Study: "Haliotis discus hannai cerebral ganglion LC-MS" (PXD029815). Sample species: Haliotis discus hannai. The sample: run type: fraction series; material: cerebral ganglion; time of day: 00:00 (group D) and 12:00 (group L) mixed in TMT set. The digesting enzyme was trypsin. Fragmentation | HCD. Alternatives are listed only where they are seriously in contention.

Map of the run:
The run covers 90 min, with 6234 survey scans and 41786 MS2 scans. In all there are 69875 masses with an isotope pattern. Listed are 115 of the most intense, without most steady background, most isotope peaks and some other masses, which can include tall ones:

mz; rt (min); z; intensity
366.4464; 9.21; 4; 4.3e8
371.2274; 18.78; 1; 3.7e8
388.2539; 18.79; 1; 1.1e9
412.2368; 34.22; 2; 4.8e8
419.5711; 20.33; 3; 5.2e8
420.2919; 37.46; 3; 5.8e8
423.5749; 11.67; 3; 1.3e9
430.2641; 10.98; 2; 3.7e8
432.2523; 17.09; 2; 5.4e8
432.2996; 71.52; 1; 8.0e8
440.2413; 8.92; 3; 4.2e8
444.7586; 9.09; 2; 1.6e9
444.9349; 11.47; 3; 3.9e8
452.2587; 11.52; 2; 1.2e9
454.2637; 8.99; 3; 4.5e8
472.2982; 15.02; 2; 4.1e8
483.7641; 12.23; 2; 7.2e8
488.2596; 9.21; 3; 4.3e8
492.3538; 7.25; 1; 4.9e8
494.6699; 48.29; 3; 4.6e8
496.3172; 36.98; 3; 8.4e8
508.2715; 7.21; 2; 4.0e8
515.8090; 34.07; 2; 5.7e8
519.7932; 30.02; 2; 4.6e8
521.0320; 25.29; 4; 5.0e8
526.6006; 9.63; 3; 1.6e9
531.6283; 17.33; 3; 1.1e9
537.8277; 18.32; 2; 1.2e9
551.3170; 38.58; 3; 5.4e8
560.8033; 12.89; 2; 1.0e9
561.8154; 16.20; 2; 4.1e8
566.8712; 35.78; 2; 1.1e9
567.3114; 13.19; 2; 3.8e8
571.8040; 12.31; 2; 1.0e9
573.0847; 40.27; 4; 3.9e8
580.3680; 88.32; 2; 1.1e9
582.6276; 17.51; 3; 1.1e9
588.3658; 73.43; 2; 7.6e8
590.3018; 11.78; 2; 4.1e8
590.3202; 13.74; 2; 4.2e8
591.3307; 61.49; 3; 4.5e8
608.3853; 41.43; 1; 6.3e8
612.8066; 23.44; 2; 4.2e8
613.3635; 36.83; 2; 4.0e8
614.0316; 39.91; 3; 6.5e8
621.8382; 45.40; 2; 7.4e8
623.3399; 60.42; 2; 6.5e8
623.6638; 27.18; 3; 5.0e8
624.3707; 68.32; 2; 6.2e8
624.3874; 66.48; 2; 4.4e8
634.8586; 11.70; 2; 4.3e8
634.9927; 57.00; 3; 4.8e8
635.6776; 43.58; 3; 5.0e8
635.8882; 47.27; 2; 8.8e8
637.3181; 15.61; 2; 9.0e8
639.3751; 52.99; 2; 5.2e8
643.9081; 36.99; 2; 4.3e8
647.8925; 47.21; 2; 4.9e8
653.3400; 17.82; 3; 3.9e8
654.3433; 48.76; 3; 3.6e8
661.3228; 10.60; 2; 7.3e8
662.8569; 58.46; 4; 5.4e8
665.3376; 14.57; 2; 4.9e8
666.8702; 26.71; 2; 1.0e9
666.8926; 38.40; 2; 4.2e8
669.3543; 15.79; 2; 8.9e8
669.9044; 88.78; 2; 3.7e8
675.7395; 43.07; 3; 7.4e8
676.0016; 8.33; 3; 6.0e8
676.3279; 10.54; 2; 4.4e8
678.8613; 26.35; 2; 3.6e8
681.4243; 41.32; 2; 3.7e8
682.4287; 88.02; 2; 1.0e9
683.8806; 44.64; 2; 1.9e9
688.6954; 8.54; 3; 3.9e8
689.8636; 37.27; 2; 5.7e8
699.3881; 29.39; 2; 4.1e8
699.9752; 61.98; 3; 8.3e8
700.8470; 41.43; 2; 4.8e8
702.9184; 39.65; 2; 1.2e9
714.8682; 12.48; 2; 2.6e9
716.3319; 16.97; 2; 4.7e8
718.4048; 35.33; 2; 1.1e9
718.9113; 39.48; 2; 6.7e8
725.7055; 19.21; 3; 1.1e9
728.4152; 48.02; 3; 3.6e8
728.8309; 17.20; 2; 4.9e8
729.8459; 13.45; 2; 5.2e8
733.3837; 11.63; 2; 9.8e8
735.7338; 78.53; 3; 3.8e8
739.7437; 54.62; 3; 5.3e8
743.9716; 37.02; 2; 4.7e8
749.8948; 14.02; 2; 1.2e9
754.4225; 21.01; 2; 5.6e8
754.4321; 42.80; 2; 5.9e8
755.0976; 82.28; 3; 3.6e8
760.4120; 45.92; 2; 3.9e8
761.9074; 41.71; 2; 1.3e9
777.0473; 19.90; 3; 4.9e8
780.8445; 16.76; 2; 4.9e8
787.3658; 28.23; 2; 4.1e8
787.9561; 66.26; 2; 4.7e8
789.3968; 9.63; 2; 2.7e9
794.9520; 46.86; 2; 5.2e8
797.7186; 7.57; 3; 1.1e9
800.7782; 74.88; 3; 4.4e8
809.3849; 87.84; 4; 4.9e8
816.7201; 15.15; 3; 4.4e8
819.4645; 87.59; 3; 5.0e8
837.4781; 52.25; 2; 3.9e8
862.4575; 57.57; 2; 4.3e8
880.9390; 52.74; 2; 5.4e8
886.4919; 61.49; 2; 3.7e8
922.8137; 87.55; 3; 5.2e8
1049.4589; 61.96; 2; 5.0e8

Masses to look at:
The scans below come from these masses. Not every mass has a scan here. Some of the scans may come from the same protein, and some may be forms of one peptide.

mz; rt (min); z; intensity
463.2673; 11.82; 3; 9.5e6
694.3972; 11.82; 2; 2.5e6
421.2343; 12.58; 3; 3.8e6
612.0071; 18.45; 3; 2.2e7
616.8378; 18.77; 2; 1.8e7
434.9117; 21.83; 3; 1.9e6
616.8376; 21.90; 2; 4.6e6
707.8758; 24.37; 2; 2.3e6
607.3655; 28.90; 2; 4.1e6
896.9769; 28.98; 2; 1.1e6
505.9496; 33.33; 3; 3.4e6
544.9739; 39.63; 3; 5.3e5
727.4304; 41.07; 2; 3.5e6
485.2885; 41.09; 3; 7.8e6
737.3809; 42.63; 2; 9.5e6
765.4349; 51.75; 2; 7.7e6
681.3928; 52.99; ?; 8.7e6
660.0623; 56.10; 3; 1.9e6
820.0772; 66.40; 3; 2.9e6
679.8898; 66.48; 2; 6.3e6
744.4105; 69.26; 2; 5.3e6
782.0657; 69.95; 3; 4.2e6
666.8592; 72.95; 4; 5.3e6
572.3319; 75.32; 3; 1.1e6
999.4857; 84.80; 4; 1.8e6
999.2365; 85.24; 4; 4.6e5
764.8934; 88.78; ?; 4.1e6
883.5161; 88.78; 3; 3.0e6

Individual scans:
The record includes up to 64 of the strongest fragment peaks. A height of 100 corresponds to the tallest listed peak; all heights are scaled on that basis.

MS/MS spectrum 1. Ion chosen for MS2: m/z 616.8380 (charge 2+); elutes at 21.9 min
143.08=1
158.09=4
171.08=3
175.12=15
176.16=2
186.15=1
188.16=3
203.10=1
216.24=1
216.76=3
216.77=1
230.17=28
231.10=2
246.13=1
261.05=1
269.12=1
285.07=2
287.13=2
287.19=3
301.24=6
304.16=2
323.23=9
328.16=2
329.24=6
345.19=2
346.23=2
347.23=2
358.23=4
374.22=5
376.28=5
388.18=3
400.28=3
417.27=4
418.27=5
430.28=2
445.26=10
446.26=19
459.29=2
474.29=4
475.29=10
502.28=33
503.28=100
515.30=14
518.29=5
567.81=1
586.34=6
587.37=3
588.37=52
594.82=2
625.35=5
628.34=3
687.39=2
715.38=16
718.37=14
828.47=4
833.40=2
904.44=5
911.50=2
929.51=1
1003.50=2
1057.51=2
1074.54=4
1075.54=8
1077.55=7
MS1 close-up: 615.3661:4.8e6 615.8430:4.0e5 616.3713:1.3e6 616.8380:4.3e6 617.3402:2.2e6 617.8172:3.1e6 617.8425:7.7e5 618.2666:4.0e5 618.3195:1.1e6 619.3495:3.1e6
Explained peaks: 175.12 = y1+ +R | 304.16 = y2+ +E | 518.29 = y4+ +LT | 718.37 = y6+ +AE | 833.40 = y7+ +N[Deamidated] | 904.44 = y8+ +A | 329.24 = b1+ +[TMT6plex]-V | 400.28 = b2+ +A | 515.30 = b3+ +N[Deamidated] | 586.34 = b4+ +A | 715.38 = b5+ +E | 828.47 = b6+ +L | 929.51 = b7+ +T | 158.09 = y1-NH3+ | 287.13 = y2-NH3+ | 388.18 = y3-NH3+ | 911.50 = b7-H2O+ | 301.24 = a1+ | 687.39 = a5+ | 230.17 = intact tag
Rank 1: [TMT6plex]-VAN[Deamidated]AELTER
Chance of being right: 99%
Protein: Paramyosin (A0A286QYA2, Haliotis discus)

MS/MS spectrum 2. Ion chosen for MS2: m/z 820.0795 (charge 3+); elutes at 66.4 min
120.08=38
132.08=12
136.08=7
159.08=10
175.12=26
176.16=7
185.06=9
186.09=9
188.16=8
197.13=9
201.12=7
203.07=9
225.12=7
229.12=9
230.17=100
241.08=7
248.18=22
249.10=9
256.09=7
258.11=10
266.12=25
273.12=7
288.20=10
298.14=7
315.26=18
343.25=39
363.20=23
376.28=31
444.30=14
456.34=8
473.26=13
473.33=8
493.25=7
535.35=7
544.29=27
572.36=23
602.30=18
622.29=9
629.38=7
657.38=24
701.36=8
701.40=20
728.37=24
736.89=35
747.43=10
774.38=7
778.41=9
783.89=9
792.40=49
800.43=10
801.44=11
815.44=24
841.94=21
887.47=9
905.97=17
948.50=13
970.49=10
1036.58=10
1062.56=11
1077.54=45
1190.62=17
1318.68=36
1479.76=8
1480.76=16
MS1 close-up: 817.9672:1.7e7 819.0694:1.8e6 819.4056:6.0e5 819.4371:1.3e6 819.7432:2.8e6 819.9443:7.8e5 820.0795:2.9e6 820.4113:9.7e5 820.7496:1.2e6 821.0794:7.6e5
Explained peaks: 343.25 = b1+ +[TMT6plex]-L | 444.30 = b2+ +T | 572.36 = b3+ +Q | 701.40 = b4+ +E | 815.44 = b5+ +N | 1077.54 = b7+ +FD | 1190.62 = b8+ +L | 1318.68 = b9+ +Q | 728.37 = b10++ +H | 792.40 = b11++ +Q | 841.94 = b12++ +V | 905.97 = b13++ +Q | 970.49 = b14++ +E | 186.09 = y2-H2O+ | 273.12 = y3-H2O+ | 783.89 = b11-NH3++ | 315.26 = a1+ | 493.25 = QHQV internal | 120.08 = immonium F | 230.17 = intact tag
Rank 1: [TMT6plex]-LTQENFDLQHQVQELDSAN
Chance of being right: 90%
Protein: Paramyosin (A0A286QYA2, Haliotis discus)

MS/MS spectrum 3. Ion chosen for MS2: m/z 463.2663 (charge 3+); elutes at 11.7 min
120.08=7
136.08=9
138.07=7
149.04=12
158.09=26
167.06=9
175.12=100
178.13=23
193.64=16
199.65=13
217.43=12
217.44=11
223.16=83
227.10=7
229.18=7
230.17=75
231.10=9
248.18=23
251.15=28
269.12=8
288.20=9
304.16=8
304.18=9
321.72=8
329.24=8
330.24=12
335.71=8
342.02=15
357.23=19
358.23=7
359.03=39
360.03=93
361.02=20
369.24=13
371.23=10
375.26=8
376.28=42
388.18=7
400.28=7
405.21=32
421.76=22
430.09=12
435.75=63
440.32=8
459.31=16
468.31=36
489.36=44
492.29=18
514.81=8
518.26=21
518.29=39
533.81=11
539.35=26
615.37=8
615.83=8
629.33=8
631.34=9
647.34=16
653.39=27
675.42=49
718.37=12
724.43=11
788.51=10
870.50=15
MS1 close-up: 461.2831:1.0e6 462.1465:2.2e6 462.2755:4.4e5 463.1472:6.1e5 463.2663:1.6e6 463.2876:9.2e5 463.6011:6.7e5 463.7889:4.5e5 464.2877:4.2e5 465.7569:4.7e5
Relative to scan 1, this peptide measures about 155.12 Da heavier. Shared peaks include that scan's y1+, y2+, y4+ and y6+. Shifted by that mass: scan 1's b5+ to 870.50 (b6+ here).
Explained peaks: 175.12 = y1+ +R | 304.16 = y2+ +E | 405.21 = y3+ +T | 518.29 = y4+ +L | 647.34 = y5+ +E | 718.37 = y6+ +A | 193.64 = b1++ +[TMT6plex]-R | 335.71 = b4++ +VAN | 371.23 = b5++ +A | 870.50 = b6+ +E | 435.75 = b6++ | 492.29 = b7++ +L | 158.09 = y1-NH3+ | 388.18 = y3-NH3+ | 629.33 = y5-H2O+ | 468.31 = b2-NH3+ | 539.35 = b3-NH3+ | 653.39 = b4-NH3+ | 724.43 = b5-NH3+ | 533.81 = b8-H2O++ | 230.17 = intact tag
Rank 1: [TMT6plex]-RVANAELTER
Chance of being right: 99%
Protein: Paramyosin (A0A286QYA2, Haliotis discus)

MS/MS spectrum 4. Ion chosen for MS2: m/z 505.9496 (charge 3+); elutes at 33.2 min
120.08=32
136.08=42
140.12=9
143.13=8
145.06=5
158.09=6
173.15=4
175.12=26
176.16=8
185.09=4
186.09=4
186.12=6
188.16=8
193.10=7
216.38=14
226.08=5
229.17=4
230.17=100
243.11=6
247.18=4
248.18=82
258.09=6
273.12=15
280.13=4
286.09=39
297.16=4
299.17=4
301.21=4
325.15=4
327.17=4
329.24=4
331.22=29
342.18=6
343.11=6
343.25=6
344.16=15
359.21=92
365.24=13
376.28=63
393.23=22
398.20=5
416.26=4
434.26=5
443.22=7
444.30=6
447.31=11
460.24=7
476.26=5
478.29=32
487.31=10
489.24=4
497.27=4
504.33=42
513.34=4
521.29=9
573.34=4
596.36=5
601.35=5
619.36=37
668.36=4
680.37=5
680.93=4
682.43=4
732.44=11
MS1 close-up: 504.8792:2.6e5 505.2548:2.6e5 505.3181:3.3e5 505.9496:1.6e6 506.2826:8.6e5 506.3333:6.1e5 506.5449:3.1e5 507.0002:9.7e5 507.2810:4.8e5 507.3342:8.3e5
Explained peaks: none
Rank 1: unknown

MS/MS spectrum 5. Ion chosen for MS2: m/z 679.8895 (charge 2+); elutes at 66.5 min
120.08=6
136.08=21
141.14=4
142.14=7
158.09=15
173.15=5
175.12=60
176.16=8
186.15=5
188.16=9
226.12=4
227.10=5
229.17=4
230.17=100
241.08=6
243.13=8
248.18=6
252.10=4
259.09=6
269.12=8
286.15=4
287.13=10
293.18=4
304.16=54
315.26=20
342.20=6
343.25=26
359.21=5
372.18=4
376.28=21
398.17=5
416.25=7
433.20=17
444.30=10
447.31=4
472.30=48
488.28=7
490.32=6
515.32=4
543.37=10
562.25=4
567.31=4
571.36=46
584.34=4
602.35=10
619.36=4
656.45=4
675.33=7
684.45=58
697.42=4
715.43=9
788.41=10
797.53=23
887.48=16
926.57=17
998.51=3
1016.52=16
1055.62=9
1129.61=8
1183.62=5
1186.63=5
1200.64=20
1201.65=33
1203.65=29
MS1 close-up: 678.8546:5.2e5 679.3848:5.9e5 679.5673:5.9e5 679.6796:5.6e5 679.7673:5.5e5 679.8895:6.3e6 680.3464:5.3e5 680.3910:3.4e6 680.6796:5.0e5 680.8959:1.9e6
Explained peaks: 175.12 = y1+ +R | 304.16 = y2+ +E | 433.20 = y3+ +E | 562.25 = y4+ +E | 675.33 = y5+ +L | 788.41 = y6+ +L | 887.48 = y7+ +V | 1016.52 = y8+ +E | 343.25 = b1+ +[TMT6plex]-L | 472.30 = b2+ +E | 571.36 = b3+ +V | 684.45 = b4+ +L | 797.53 = b5+ +L | 926.57 = b6+ +E | 1055.62 = b7+ +E | 158.09 = y1-NH3+ | 286.15 = y2-H2O+ | 287.13 = y2-NH3+ | 998.51 = y8-H2O+ | 315.26 = a1+ | 444.30 = a2+ | 543.37 = a3+ | 656.45 = a4+ | 241.08 = EE-H2O internal | 243.13 = LE internal | 259.09 = EE internal | 342.20 = EVL internal | 372.18 = LEE internal | 230.17 = intact tag
Rank 1: [TMT6plex]-LEVLLEEER
Chance of being right: 99%
Protein: Paramyosin (A0A286QYA2, Haliotis discus)

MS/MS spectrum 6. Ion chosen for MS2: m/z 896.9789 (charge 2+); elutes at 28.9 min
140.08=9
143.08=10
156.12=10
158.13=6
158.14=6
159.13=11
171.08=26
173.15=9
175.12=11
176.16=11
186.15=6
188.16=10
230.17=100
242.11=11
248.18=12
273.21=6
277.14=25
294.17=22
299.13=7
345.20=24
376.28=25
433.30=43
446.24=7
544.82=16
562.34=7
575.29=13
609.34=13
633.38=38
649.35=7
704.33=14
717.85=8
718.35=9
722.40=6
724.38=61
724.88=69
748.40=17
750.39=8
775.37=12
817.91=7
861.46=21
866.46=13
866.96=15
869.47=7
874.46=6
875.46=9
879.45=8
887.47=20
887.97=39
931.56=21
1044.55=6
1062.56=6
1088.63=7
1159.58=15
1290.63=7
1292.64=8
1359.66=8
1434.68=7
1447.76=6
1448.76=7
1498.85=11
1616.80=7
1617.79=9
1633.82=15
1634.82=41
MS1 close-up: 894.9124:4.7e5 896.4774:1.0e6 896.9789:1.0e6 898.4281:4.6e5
Explained peaks: 376.28 = y1+ +K[TMT6plex] | 433.30 = y2+ +G | 562.34 = y3+ +E | 633.38 = y4+ +A | 748.40 = y5+ +D | 1088.63 = y8+ +ALR | 544.82 = y8++ | 609.34 = y9++ +E | 1447.76 = y11+ +TE | 724.38 = y11++ | 345.20 = b1+ +[TMT6plex]-D | 446.24 = b2+ +T | 575.29 = b3+ +E | 704.33 = b4+ +E | 775.37 = b5+ +A | 1044.55 = b7+ +LR | 1159.58 = b8+ +D | 1359.66 = b10+ +AE | 887.47 = precursor-H2O++ | 887.97 = precursor-NH3++ | 230.17 = intact tag | 724.88 = y11++ iso1 | 1448.76 = y11+ iso1
Rank 1: [TMT6plex]-DTEEALRDAEGK[TMT6plex] at M+1
Chance of being right: 99%
Protein: Paramyosin (A0A286QYA2, Haliotis discus)

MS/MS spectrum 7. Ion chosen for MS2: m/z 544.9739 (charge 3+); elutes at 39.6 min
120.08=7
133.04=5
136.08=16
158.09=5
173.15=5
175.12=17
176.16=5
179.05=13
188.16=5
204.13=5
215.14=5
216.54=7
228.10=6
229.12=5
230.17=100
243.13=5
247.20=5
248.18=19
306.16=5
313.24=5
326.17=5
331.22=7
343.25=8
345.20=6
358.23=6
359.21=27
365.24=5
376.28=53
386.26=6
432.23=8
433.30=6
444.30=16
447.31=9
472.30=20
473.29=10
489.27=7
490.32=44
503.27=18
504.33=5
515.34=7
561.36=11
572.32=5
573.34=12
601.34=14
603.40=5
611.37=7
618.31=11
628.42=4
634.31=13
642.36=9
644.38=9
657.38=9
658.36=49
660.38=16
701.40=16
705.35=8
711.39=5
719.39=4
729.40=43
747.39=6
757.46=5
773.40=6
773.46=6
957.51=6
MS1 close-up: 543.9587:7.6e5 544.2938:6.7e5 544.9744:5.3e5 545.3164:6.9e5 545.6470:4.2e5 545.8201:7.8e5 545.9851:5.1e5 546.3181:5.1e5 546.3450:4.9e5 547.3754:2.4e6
Explained peaks: 376.28 = y1+ +K[TMT6plex] | 490.32 = y2+ +N | 561.36 = y3+ +A | 359.21 = b1+ +[TMT6plex]-E | 472.30 = b2+ +L | 601.34 = b3+ +E | 658.36 = b4+ +G | 729.40 = b5+ +A | 957.51 = b7+ +LD | 473.29 = y2-NH3+ | 773.40 = y5-NH3+ | 711.39 = b5-H2O+ | 331.22 = a1+ | 444.30 = a2+ | 573.34 = a3+ | 701.40 = a5+ | 215.14 = LE-CO internal | 229.12 = LD internal | 243.13 = LE internal | 230.17 = intact tag
Rank 1: [TMT6plex]-ELEGALDNANK[TMT6plex] at M+1
Chance of being right: 99%
Protein: Paramyosin (A0A286QYA2, Haliotis discus)

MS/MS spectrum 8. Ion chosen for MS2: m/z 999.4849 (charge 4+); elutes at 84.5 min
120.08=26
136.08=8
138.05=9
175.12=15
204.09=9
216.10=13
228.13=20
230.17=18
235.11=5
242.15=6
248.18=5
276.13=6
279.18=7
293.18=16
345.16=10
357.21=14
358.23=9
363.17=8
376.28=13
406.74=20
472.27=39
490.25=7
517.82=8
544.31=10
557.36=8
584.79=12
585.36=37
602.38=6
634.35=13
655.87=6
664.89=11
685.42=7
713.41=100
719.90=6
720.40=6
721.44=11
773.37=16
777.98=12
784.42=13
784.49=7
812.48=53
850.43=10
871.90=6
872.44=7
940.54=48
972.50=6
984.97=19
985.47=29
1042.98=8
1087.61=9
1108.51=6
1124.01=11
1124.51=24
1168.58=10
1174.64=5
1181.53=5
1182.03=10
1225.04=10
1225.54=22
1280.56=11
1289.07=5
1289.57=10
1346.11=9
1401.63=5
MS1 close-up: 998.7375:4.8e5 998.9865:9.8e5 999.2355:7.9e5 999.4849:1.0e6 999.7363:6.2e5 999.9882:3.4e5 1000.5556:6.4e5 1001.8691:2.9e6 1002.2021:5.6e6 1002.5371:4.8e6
Explained peaks: 175.12 = y1+ +R | 634.35 = y6+ | 850.43 = y8+ +SE | 1108.51 = y10+ +EE | 984.97 = y17++ | 1124.01 = y19++ +YD | 1181.53 = y20++ +D | 1225.04 = y21++ +S | 1289.07 = y22++ +Q | 358.23 = b1+ +[TMT6plex]-Q | 472.27 = b2+ +N | 585.36 = b3+ +L | 713.41 = b4+ +Q | 812.48 = b5+ +V | 940.54 = b6+ +Q | 1087.61 = b7+ +F | 1174.64 = b8+ +S | 1280.56 = y22-NH3++ | 557.36 = a3+ | 685.42 = a4+ | 784.49 = a5+ | 216.10 = SQ internal | 228.13 = NL internal | 235.11 = FS internal | 242.15 = LQ internal | 276.13 = QF internal | 345.16 = QFS-H2O internal | 363.17 = QFS internal | 120.08 = immonium F | 136.08 = immonium Y | 230.17 = intact tag | 985.47 = y17++ iso1 | 1124.51 = y19++ iso1 | 1182.03 = y20++ iso1 | 1225.54 = y21++ iso1 | 1289.57 = y22++ iso1
Rank 1: [TMT6plex]-QNLQVQFSQLQSDYDNLNARYEEESESASTLR at M+3
Chance of being right: 95%
Protein: Paramyosin (A0A286QYA2, Haliotis discus)

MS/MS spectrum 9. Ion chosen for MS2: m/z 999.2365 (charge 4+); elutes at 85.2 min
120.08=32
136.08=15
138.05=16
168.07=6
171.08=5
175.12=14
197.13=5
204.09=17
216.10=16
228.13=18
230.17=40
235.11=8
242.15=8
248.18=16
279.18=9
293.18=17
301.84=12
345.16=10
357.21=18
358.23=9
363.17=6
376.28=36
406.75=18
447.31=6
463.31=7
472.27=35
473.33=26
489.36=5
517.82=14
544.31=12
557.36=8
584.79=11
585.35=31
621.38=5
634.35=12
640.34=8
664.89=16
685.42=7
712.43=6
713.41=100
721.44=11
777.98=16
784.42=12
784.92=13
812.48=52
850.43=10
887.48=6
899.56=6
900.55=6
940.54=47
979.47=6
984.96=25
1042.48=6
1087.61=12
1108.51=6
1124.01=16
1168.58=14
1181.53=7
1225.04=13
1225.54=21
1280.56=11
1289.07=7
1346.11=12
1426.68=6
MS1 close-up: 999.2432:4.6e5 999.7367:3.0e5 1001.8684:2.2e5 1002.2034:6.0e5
Explained peaks: 175.12 = y1+ +R | 634.35 = y6+ | 850.43 = y8+ +SE | 979.47 = y9+ +E | 1108.51 = y10+ +E | 984.96 = y17++ | 1042.48 = y18++ +D | 1124.01 = y19++ +Y | 1181.53 = y20++ +D | 1225.04 = y21++ +S | 1289.07 = y22++ +Q | 358.23 = b1+ +[TMT6plex]-Q | 472.27 = b2+ +N | 585.35 = b3+ +L | 713.41 = b4+ +Q | 812.48 = b5+ +V | 940.54 = b6+ +Q | 1087.61 = b7+ +F | 1280.56 = y22-NH3++ | 557.36 = a3+ | 685.42 = a4+ | 216.10 = SQ internal | 228.13 = NL internal | 235.11 = FS internal | 242.15 = LQ internal | 345.16 = QFS-H2O internal | 363.17 = QFS internal | 120.08 = immonium F | 136.08 = immonium Y | 230.17 = intact tag | 1225.54 = y21++ iso1
Rank 1: [TMT6plex]-QNLQVQFSQLQSDYDNLNARYEEESESASTLR at M+2
Chance of being right: 98%
Protein: Paramyosin (A0A286QYA2, Haliotis discus)

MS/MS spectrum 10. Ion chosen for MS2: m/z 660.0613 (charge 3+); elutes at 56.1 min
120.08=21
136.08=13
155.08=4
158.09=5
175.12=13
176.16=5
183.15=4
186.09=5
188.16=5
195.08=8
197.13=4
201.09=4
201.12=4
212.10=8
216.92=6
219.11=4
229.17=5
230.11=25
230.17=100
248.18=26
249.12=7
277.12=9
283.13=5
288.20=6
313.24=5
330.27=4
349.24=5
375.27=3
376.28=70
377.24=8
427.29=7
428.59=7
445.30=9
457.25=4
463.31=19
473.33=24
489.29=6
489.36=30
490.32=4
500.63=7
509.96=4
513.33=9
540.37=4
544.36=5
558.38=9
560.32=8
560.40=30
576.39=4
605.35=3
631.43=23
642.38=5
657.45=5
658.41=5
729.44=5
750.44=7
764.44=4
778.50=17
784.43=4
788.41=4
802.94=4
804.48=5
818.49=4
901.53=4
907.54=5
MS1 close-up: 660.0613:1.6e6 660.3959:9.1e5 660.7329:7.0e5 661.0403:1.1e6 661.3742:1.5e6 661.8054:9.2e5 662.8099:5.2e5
Explained peaks: 376.28 = y1+ +K[TMT6plex] | 489.36 = y2+ +L | 560.40 = y3+ +A | 631.43 = y4+ +A | 778.50 = y5+ +F | 907.54 = y6+ +E | 818.49 = y11++ | 230.11 = b2+ +TQ | 212.10 = b2-H2O+ | 540.37 = LSK[TMT6plex]-H2O internal | 544.36 = SK[TMT6plex]V internal | 558.38 = LSK[TMT6plex] internal | 657.45 = LSK[TMT6plex]V internal | 658.41 = SK[TMT6plex]VN internal | 120.08 = immonium F | 230.17 = intact tag
Rank 1: TQLSK[TMT6plex]VNAEFAALK[TMT6plex]
Chance of being right: 99%
Protein: Paramyosin (A0A286QYA2, Haliotis discus)

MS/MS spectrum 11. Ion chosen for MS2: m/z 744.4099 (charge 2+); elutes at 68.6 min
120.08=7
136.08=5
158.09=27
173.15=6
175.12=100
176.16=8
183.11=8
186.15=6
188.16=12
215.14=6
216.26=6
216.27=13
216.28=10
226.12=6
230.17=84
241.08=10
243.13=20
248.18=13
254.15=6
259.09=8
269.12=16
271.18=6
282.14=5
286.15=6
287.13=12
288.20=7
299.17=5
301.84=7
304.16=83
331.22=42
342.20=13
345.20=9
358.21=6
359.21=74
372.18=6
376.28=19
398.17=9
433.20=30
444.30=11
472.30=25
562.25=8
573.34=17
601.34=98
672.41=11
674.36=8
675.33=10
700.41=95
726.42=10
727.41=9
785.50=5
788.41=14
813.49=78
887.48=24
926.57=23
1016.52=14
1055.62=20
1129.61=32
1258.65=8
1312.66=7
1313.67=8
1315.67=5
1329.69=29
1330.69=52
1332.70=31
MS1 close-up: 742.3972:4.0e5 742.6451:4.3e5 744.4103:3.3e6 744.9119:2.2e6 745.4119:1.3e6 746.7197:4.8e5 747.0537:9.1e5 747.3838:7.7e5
Relative to scan 5, the neutral mass is about 129.04 Da heavier. The peaks in common include that scan's y1+, y2+, y3+, y4+, y5+, y6+, y7+ and y8+. Moved by the same mass: scan 5's b1+ to 472.30 (b2+ here), b2+ to 601.34 (b3+ here), b3+ to 700.41 (b4+ here), b4+ to 813.49 (b5+ here), b5+ to 926.57 (b6+ here).
Explained peaks: 175.12 = y1+ +R | 304.16 = y2+ +E | 433.20 = y3+ +E | 562.25 = y4+ +E | 675.33 = y5+ +L | 788.41 = y6+ +L | 887.48 = y7+ +V | 1016.52 = y8+ +E | 1129.61 = y9+ +L | 359.21 = b1+ +[TMT6plex]-E | 472.30 = b2+ +L | 601.34 = b3+ +E | 700.41 = b4+ +V | 813.49 = b5+ +L | 926.57 = b6+ +L | 1055.62 = b7+ +E | 158.09 = y1-NH3+ | 286.15 = y2-H2O+ | 287.13 = y2-NH3+ | 331.22 = a1+ | 444.30 = a2+ | 573.34 = a3+ | 672.41 = a4+ | 785.50 = a5+ | 215.14 = LE-CO internal | 241.08 = EE-H2O internal | 243.13 = LE internal | 259.09 = EE internal | 342.20 = LEV internal | 372.18 = LEE internal | 230.17 = intact tag
Rank 1: [TMT6plex]-ELEVLLEEER
Chance of being right: 99%
Protein: Paramyosin (A0A286QYA2, Haliotis discus)

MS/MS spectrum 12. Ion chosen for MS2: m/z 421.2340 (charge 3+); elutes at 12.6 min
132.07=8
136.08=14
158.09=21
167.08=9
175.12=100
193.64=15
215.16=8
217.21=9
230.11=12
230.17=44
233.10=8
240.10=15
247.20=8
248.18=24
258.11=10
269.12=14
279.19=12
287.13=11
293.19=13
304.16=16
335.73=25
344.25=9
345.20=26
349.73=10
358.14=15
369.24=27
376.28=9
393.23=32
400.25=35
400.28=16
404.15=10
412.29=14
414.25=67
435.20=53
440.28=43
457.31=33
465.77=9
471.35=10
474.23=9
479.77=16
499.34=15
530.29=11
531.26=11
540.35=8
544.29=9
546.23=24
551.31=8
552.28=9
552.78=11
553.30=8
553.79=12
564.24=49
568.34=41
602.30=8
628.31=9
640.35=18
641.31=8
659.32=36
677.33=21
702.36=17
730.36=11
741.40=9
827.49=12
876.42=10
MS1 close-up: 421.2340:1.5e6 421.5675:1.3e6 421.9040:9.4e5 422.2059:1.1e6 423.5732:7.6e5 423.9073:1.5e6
Explained peaks: 175.12 = y1+ +R | 304.16 = y2+ +E | 435.20 = y3+ +M | 564.24 = y4+ +E | 677.33 = y5+ +L | 876.42 = y7+ +AQ | 193.64 = b1++ +[TMT6plex]-R | 457.31 = b2+ +A | 293.19 = b3++ +Q | 349.73 = b4++ +L | 827.49 = b5+ +E | 414.25 = b5++ | 479.77 = b6++ +M | 544.29 = b7++ +E | 158.09 = y1-NH3+ | 287.13 = y2-NH3+ | 546.23 = y4-H2O+ | 659.32 = y5-H2O+ | 440.28 = b2-NH3+ | 568.34 = b3-NH3+ | 230.17 = intact tag
Rank 1: [TMT6plex]-RAQLEMER
Chance of being right: 99%
Protein: Paramyosin (A0A286QYA2, Haliotis discus)

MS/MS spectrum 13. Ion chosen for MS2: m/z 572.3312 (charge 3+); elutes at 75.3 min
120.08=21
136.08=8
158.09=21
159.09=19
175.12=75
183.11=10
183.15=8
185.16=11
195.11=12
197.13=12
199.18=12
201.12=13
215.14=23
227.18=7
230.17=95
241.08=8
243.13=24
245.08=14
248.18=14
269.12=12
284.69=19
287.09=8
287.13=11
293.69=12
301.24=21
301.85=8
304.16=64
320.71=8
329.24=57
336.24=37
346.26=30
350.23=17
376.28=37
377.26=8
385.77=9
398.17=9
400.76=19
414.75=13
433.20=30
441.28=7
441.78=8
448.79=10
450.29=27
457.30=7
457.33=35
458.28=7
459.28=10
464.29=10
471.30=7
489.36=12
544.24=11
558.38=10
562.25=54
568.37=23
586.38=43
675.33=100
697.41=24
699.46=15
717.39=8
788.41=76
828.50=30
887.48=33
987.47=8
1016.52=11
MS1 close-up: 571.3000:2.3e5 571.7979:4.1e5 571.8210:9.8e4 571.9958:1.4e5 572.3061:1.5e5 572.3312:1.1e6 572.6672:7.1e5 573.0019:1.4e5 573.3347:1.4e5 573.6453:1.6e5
Against scan 11, the neutral mass is about 227.17 Da heavier. The peaks in common include that scan's y1+, y2+, y3+, y4+, y5+, y6+, y7+ and y8+. Moved by the same mass: scan 11's b1+ to 586.38 (b3+ here), b2+ to 699.46 (b4+ here), b3+ to 828.50 (b5+ here).
Explained peaks: 175.12 = y1+ +R | 304.16 = y2+ +E | 433.20 = y3+ +E | 562.25 = y4+ +E | 675.33 = y5+ +L | 788.41 = y6+ +L | 887.48 = y7+ +V | 1016.52 = y8+ +E | 457.33 = b2+ +VK[TMT6plex] | 586.38 = b3+ +E | 293.69 = b3++ | 699.46 = b4+ +L | 350.23 = b4++ | 828.50 = b5+ +E | 414.75 = b5++ | 464.29 = b6++ +V | 158.09 = y1-NH3+ | 287.13 = y2-NH3+ | 544.24 = y4-H2O+ | 568.37 = b3-H2O+ | 284.69 = b3-H2O++ | 697.41 = b10-H2O++ | 558.38 = a3+ | 199.18 = LL-CO internal | 215.14 = EL-CO internal | 227.18 = LL internal | 243.13 = EL internal | 230.17 = intact tag
Rank 1: VK[TMT6plex]ELEVLLEEER
Chance of being right: 99%
Protein: Paramyosin (A0A286QYA2, Haliotis discus)

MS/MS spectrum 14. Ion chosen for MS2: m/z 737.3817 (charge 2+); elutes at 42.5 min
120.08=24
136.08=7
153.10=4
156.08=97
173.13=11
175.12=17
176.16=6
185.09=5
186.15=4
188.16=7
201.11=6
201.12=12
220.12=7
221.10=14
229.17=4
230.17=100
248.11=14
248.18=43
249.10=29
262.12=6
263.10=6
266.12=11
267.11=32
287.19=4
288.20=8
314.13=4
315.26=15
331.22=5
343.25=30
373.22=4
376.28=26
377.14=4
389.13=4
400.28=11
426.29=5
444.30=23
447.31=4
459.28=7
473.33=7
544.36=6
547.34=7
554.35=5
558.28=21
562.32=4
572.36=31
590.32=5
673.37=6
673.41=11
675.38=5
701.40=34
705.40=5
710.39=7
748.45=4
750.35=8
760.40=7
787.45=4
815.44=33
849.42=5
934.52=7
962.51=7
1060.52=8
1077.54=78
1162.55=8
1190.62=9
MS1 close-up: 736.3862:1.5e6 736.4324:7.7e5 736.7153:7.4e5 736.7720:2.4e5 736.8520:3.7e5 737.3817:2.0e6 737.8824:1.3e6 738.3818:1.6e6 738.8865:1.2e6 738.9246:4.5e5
Against scan 2, this peptide measures about 984.47 Da lighter. Recurring here: that scan's b1+, b2+, b3+, b4+, b5+, b7+ and b8+.
Explained peaks: 156.08 = y1+ +H | 343.25 = b1+ +[TMT6plex]-L | 444.30 = b2+ +T | 572.36 = b3+ +Q | 701.40 = b4+ +E | 815.44 = b5+ +N | 962.51 = b6+ +F | 1077.54 = b7+ +D | 1190.62 = b8+ +L | 266.12 = y2-H2O+ | 267.11 = y2-NH3+ | 426.29 = b2-H2O+ | 554.35 = b3-H2O+ | 1060.52 = b7-NH3+ | 315.26 = a1+ | 544.36 = a3+ | 673.41 = a4+ | 787.45 = a5+ | 934.52 = a6+ | 262.12 = NF internal | 263.10 = FD internal | 377.14 = NFD internal | 120.08 = immonium F | 230.17 = intact tag
Rank 1: [TMT6plex]-LTQENFDLQH
Chance of being right: 99%
Protein: Paramyosin (A0A286QYA2, Haliotis discus)

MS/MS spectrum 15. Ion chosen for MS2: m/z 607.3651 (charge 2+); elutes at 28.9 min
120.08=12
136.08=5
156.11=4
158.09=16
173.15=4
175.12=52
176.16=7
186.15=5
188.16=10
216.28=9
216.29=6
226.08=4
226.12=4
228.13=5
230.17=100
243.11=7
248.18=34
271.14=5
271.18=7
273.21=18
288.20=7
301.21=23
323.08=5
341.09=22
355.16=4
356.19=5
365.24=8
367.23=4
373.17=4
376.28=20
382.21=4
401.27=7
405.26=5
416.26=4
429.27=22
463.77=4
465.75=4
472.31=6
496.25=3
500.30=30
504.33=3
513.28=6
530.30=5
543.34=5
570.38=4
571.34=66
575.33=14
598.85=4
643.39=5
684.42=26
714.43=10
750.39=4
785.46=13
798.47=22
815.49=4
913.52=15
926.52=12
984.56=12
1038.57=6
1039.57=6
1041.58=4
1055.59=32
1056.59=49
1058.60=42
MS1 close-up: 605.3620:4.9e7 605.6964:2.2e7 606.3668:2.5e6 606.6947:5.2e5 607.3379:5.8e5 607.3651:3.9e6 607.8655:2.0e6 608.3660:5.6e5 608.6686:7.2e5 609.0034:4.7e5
Explained peaks: 175.12 = y1+ +R | 288.20 = y2+ +L | 416.26 = y3+ +Q | 530.30 = y4+ +N | 643.39 = y5+ +L | 714.43 = y6+ +A | 785.46 = y7+ +A | 913.52 = y8+ +Q | 301.21 = b1+ +[TMT6plex]-A | 429.27 = b2+ +Q | 500.30 = b3+ +A | 571.34 = b4+ +A | 684.42 = b5+ +L | 798.47 = b6+ +N | 926.52 = b7+ +Q | 158.09 = y1-NH3+ | 271.18 = y2-NH3+ | 513.28 = y4-NH3+ | 273.21 = a1+ | 401.27 = a2+ | 472.31 = a3+ | 543.34 = a4+ | 598.85 = precursor-NH3++ | 228.13 = LN internal | 243.11 = NQ internal | 271.14 = QAA internal | 356.19 = LNQ internal | 230.17 = intact tag
Rank 1: [TMT6plex]-AQAALNQLR
Chance of being right: 99%
Protein: Paramyosin (A0A286QYA2, Haliotis discus)

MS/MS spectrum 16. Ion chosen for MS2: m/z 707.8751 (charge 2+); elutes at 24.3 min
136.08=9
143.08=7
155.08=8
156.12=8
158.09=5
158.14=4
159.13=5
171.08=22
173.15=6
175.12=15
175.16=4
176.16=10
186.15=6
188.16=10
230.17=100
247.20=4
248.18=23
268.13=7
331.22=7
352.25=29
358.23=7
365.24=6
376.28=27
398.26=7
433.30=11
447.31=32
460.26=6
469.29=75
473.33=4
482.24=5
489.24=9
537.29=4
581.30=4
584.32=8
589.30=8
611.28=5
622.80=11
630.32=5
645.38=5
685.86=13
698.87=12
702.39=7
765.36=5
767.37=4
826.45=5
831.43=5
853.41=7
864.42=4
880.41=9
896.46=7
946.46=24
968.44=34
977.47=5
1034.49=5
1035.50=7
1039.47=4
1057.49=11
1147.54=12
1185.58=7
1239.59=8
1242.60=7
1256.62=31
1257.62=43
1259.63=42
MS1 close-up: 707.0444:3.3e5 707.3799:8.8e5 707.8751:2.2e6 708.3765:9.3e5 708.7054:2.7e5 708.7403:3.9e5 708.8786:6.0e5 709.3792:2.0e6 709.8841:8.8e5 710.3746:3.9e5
Explained peaks: 175.12 = y1+ +R | 331.22 = y2+ +R | 460.26 = y3+ +E | 589.30 = y4+ +E | 831.43 = y6+ +LE | 584.32 = b5+ | 826.45 = b7+ +LE | 158.09 = y1-NH3+ | 698.87 = precursor-H2O++
Rank 1: ELEVLLEEERR
Chance of being right: 40%
Also possible: none of these (confidence 60%)
Protein: Paramyosin (A0A286QYA2, Haliotis discus), if the peptide is right

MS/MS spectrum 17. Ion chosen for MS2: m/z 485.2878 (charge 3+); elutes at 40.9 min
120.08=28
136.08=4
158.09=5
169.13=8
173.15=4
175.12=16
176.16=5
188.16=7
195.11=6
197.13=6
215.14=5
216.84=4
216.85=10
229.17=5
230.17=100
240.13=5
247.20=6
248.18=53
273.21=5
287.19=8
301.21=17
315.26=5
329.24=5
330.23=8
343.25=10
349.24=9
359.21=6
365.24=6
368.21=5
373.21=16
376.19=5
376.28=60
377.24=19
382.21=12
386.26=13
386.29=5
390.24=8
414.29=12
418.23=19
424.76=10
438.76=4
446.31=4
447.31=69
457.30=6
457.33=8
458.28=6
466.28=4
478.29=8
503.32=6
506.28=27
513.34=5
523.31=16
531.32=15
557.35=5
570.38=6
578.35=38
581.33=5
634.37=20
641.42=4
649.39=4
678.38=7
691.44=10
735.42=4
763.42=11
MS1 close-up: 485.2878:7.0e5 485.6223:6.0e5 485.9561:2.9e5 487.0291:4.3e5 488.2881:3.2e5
Explained peaks: 376.28 = y1+ +K[TMT6plex] | 447.31 = y2+ +A | 578.35 = y3+ +M | 691.44 = y4+ +L | 634.37 = b3+ +FEK[TMT6plex] | 763.42 = b4+ +E | 382.21 = b4++ | 438.76 = b5++ +L | 373.21 = b4-H2O++ | 735.42 = a4+ | 120.08 = immonium F | 230.17 = intact tag
Rank 1: FEK[TMT6plex]ELMAK[TMT6plex]
Chance of being right: 98%
Protein: Paramyosin (A0A286QYA2, Haliotis discus)

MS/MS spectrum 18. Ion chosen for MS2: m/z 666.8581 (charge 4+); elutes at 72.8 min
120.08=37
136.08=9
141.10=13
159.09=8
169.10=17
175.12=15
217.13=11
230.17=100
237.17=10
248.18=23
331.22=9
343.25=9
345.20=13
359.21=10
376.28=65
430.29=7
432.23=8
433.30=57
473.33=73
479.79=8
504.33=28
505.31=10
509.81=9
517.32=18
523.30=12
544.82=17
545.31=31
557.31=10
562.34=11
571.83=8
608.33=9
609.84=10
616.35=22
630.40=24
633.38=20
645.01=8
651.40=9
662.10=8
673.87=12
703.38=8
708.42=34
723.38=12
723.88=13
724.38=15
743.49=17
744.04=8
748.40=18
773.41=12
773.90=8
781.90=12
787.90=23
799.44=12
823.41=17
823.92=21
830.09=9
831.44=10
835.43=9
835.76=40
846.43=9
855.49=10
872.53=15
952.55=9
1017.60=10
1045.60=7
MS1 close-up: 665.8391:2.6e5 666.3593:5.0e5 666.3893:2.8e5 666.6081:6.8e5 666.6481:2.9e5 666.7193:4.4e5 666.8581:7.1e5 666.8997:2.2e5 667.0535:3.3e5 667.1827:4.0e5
Explained peaks: 376.28 = y1+ +K[TMT6plex] | 433.30 = y2+ +G | 562.34 = y3+ +E | 633.38 = y4+ +A | 748.40 = y5+ +D | 544.82 = y8++ +ALR | 724.38 = y11++ +TEE | 781.90 = y12++ +D | 773.41 = y19+++ | 345.20 = b1+ +[TMT6plex]-D | 432.23 = b2+ +S | 545.31 = b3+ +L | 616.35 = b4+ +A | 703.38 = b5+ +S | 831.44 = b6+ +Q | 608.33 = b9++ +LRD | 723.38 = b11++ +TE | 787.90 = b12++ +E | 823.41 = b13++ +A | 744.04 = b18+++ | 517.32 = a3+ | 662.10 = precursor-NH3++++ | 230.17 = intact tag | 723.88 = b11++ iso1 | 823.92 = b13++ iso1
Rank 1: [TMT6plex]-DSLASQLRDTEEALRDAEGK[TMT6plex] at M+2
Chance of being right: 99%
Protein: Paramyosin (A0A286QYA2, Haliotis discus)

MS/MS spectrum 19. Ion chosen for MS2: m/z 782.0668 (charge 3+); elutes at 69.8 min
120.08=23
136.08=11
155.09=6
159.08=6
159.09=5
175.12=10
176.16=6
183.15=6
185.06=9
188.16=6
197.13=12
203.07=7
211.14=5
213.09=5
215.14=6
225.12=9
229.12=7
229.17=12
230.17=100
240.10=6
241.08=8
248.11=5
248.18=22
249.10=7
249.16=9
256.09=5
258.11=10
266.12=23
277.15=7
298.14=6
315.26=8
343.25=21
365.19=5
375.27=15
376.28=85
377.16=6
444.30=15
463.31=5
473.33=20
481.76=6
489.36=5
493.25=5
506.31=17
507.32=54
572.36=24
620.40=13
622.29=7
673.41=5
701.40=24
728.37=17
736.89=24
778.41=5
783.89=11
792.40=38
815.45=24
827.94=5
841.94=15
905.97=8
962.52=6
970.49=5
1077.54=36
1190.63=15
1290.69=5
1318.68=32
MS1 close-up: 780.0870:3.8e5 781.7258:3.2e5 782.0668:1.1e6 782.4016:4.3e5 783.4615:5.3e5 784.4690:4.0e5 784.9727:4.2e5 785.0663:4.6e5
Against scan 2, this peptide measures about 114.04 Da lighter. The peaks in common include scan 2's b7+, b8+, b9+, b10++, b11++, b12++, b13++ and b14++.
Explained peaks: 343.25 = b1+ +[TMT6plex]-L | 444.30 = b2+ +T | 572.36 = b3+ +Q | 701.40 = b4+ +E | 815.45 = b5+ +N | 1077.54 = b7+ +FD | 1190.63 = b8+ +L | 1318.68 = b9+ +Q | 728.37 = b10++ +H | 792.40 = b11++ +Q | 841.94 = b12++ +V | 905.97 = b13++ +Q | 970.49 = b14++ +E | 159.08 = y2-H2O+ | 783.89 = b11-NH3++ | 315.26 = a1+ | 673.41 = a4+ | 1290.69 = a9+ | 365.19 = HQV internal | 493.25 = QHQV internal | 120.08 = immonium F | 230.17 = intact tag
Rank 1: [TMT6plex]-LTQENFDLQHQVQELDSA
Chance of being right: 90%
Protein: Paramyosin (A0A286QYA2, Haliotis discus)

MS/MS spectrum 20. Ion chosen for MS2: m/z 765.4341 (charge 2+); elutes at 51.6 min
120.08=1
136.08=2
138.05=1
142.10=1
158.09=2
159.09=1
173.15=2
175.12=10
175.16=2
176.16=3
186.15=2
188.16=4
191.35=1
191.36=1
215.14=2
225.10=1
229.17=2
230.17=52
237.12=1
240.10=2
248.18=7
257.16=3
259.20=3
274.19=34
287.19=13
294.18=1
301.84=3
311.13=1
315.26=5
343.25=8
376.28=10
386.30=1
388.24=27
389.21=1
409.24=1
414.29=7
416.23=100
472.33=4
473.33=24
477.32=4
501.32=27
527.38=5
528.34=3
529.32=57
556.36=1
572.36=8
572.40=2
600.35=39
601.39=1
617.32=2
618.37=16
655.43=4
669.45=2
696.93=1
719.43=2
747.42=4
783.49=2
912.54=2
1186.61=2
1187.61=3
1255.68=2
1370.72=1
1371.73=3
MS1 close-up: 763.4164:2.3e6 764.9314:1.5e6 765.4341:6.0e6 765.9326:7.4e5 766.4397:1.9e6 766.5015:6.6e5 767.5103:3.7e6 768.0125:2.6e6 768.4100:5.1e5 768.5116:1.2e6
Explained peaks: 175.12 = y1+ +R | 274.19 = y2+ +V | 389.21 = y3+ +D | 617.32 = y5+ +VE | 1186.61 = y10+ | 343.25 = b1+ +[TMT6plex]-I | 414.29 = b2+ +A | 527.38 = b3+ +L | 655.43 = b4+ +Q | 783.49 = b5+ +Q | 912.54 = b6+ +E | 1255.68 = b9+ +VED | 158.09 = y1-NH3+ | 257.16 = y2-NH3+ | 315.26 = a1+ | 386.30 = a2+ | 230.17 = intact tag | 1187.61 = y10+ iso1
Rank 1: [TMT6plex]-IALQQEVEDVR at M+1
Chance of being right: 99%
Protein: Paramyosin (A0A286QYA2, Haliotis discus)

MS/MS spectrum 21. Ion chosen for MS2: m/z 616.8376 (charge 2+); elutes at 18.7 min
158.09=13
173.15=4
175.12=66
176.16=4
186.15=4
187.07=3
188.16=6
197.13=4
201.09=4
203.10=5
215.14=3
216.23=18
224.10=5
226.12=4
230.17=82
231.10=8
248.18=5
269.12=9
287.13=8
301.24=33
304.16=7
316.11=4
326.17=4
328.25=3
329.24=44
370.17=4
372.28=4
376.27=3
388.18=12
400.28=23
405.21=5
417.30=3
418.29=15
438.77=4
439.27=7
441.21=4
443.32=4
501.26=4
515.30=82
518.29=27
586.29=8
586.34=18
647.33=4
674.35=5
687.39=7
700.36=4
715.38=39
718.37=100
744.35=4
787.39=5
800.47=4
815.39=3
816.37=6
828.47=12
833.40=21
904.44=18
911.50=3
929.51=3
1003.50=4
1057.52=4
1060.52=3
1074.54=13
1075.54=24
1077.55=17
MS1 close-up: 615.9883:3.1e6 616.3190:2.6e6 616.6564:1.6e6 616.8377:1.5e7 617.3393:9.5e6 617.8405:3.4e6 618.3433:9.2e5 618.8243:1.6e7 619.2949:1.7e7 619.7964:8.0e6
The same precursor as scan 1, but 3 min earlier. The peaks in common include that scan's b6+, b7+, y1+, y2+, y4+, y6+, y7+ and y8+.
Explained peaks: 175.12 = y1+ +R | 304.16 = y2+ +E | 405.21 = y3+ +T | 518.29 = y4+ +L | 647.33 = y5+ +E | 718.37 = y6+ +A | 833.40 = y7+ +N[Deamidated] | 904.44 = y8+ +A | 329.24 = b1+ +[TMT6plex]-V | 400.28 = b2+ +A | 515.30 = b3+ +N[Deamidated] | 586.34 = b4+ +A | 715.38 = b5+ +E | 828.47 = b6+ +L | 929.51 = b7+ +T | 158.09 = y1-NH3+ | 287.13 = y2-NH3+ | 388.18 = y3-NH3+ | 501.26 = y4-NH3+ | 700.36 = y6-H2O+ | 815.39 = y7-H2O+ | 816.37 = y7-NH3+ | 911.50 = b7-H2O+ | 301.24 = a1+ | 372.28 = a2+ | 687.39 = a5+ | 800.47 = a6+ | 187.07 = AN[Deamidated] internal | 197.13 = LT-H2O internal | 201.09 = AE internal | 203.10 = TE-CO internal | 215.14 = LT internal | 231.10 = TE internal | 316.11 = N[Deamidated]AE internal | 230.17 = intact tag
Rank 1: [TMT6plex]-VAN[Deamidated]AELTER
Chance of being right: 99%
Protein: Paramyosin (A0A286QYA2, Haliotis discus)

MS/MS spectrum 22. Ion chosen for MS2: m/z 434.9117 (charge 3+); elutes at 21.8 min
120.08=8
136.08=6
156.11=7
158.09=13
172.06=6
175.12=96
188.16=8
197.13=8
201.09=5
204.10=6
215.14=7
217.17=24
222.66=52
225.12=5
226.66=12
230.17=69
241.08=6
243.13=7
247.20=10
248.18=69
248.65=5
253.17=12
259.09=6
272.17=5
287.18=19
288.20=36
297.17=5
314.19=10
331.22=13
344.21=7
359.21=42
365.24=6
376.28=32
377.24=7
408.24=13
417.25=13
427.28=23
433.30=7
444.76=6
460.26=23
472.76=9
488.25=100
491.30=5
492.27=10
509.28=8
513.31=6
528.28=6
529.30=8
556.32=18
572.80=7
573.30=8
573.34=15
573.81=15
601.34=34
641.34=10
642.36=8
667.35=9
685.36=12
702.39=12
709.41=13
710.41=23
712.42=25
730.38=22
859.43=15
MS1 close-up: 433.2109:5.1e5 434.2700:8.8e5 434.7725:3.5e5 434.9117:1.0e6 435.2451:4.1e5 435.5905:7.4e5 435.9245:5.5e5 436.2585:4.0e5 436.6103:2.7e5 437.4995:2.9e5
Explained peaks: 175.12 = y1+ +R | 331.22 = y2+ +R | 222.66 = y3++ +L | 573.34 = y4+ +E | 287.18 = y4++ | 702.39 = y5+ +E | 408.24 = y6++ +L | 472.76 = y7++ +E | 359.21 = b1+ +[TMT6plex]-E | 488.25 = b2+ +E | 601.34 = b3+ +L | 730.38 = b4+ +E | 859.43 = b5+ +E | 158.09 = y1-NH3+ | 314.19 = y2-NH3+ | 427.28 = y3-NH3+ | 556.32 = y4-NH3+ | 685.36 = y5-NH3+ | 460.26 = a2+ | 215.14 = EL-CO internal | 225.12 = EL-H2O internal | 241.08 = EE-H2O internal | 243.13 = EL internal | 259.09 = EE internal | 528.28 = EELR internal | 230.17 = intact tag
Rank 1: [TMT6plex]-EELEELRR
Chance of being right: 99%
Protein: Paramyosin (A0A286QYA2, Haliotis discus)

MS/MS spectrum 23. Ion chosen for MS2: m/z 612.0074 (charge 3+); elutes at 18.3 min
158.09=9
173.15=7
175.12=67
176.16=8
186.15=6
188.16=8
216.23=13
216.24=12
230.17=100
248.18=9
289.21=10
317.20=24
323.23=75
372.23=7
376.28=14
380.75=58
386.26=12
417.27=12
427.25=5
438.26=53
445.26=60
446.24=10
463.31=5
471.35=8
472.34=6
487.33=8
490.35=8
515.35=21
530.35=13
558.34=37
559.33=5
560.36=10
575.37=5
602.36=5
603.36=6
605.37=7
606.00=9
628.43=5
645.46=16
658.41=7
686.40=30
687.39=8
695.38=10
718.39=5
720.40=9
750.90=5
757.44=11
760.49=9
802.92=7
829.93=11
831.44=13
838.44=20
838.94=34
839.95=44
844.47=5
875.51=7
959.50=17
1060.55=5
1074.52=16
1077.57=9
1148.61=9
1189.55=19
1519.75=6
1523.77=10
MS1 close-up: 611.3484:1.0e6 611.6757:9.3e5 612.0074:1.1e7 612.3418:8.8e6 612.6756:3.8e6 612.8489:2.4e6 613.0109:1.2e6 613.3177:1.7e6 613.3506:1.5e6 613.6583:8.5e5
Explained peaks: 175.12 = y1+ +R | 645.46 = y3+ +LK[TMT6plex] | 323.23 = y3++ | 760.49 = y4+ +D | 380.75 = y4++ | 875.51 = y5+ +D | 438.26 = y5++ | 1077.57 = y7+ +SN[Deamidated] | 1148.61 = y8+ +A | 695.38 = y10++ +LQ | 317.20 = b1+ +[TMT6plex]-S | 445.26 = b2+ +Q | 558.34 = b3+ +L | 686.40 = b4+ +Q | 757.44 = b5+ +A | 844.47 = b6+ +S | 959.50 = b7+ +N[Deamidated] | 1074.52 = b8+ +D | 1189.55 = b9+ +D | 158.09 = y1-NH3+ | 515.35 = y2-NH3+ | 628.43 = y3-NH3+ | 372.23 = y4-NH3++ | 1060.55 = y7-NH3+ | 750.90 = y11-NH3++ | 427.25 = b2-H2O+ | 289.21 = a1+ | 417.27 = a2+ | 530.35 = a3+ | 658.41 = a4+ | 606.00 = precursor-H2O+++ | 471.35 = LK[TMT6plex] internal | 230.17 = intact tag
Rank 1: [TMT6plex]-SQLQASN[Deamidated]DDLK[TMT6plex]R
Chance of being right: 99%
Protein: Paramyosin (A0A286QYA2, Haliotis discus)

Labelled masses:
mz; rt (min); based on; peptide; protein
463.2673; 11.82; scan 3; [TMT6plex]-RVANAELTER; Paramyosin (A0A286QYA2)
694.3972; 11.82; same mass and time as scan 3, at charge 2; [TMT6plex]-RVANAELTER; Paramyosin (A0A286QYA2)
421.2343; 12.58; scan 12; [TMT6plex]-RAQLEMER; Paramyosin (A0A286QYA2)
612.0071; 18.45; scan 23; [TMT6plex]-SQLQASN[Deamidated]DDLK[TMT6plex]R; Paramyosin (A0A286QYA2)
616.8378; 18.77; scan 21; [TMT6plex]-VAN[Deamidated]AELTER; Paramyosin (A0A286QYA2)
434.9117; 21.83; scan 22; [TMT6plex]-EELEELRR; Paramyosin (A0A286QYA2)
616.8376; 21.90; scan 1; [TMT6plex]-VAN[Deamidated]AELTER; Paramyosin (A0A286QYA2)
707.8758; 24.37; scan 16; ELEVLLEEERR (only a guess); Paramyosin (A0A286QYA2), if the peptide is right
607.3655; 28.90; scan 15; [TMT6plex]-AQAALNQLR; Paramyosin (A0A286QYA2)
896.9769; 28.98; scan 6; [TMT6plex]-DTEEALRDAEGK[TMT6plex] at M+1; Paramyosin (A0A286QYA2)
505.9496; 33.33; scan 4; unlabelled; -
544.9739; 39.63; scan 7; [TMT6plex]-ELEGALDNANK[TMT6plex] at M+1; Paramyosin (A0A286QYA2)
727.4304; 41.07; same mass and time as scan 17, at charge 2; FEK[TMT6plex]ELMAK[TMT6plex]; Paramyosin (A0A286QYA2)
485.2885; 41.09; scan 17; FEK[TMT6plex]ELMAK[TMT6plex]; Paramyosin (A0A286QYA2)
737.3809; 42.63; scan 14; [TMT6plex]-LTQENFDLQH; Paramyosin (A0A286QYA2)
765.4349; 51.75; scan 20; [TMT6plex]-IALQQEVEDVR at M+1; Paramyosin (A0A286QYA2)
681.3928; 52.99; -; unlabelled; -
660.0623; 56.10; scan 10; TQLSK[TMT6plex]VNAEFAALK[TMT6plex]; Paramyosin (A0A286QYA2)
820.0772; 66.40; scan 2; [TMT6plex]-LTQENFDLQHQVQELDSAN; Paramyosin (A0A286QYA2)
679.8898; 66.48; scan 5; [TMT6plex]-LEVLLEEER; Paramyosin (A0A286QYA2)
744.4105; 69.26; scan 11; [TMT6plex]-ELEVLLEEER; Paramyosin (A0A286QYA2)
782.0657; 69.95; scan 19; [TMT6plex]-LTQENFDLQHQVQELDSA; Paramyosin (A0A286QYA2)
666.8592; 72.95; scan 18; [TMT6plex]-DSLASQLRDTEEALRDAEGK[TMT6plex] at M+2; Paramyosin (A0A286QYA2)
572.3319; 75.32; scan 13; VK[TMT6plex]ELEVLLEEER; Paramyosin (A0A286QYA2)
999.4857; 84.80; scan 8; [TMT6plex]-QNLQVQFSQLQSDYDNLNARYEEESESASTLR at M+3; Paramyosin (A0A286QYA2)
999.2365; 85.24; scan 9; [TMT6plex]-QNLQVQFSQLQSDYDNLNARYEEESESASTLR at M+2; Paramyosin (A0A286QYA2)
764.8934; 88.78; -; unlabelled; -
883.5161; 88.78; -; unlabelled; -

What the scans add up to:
- Scans 1, 2, 3, 5, 6, 7, 8, 9, 10, 11, 12, 13, 14, 15, 17, 18, 19, 20, 21, 22 and 23: 19 peptides of Paramyosin (A0A286QYA2, Haliotis discus). These scans cover residues 202-220, 228-239, 249-294, 297-304, 306-313, 407-416, 452-479, 483-491, 547-557, 573-584 and 602-612 of its 860 residues. Scan 16 may belong here too.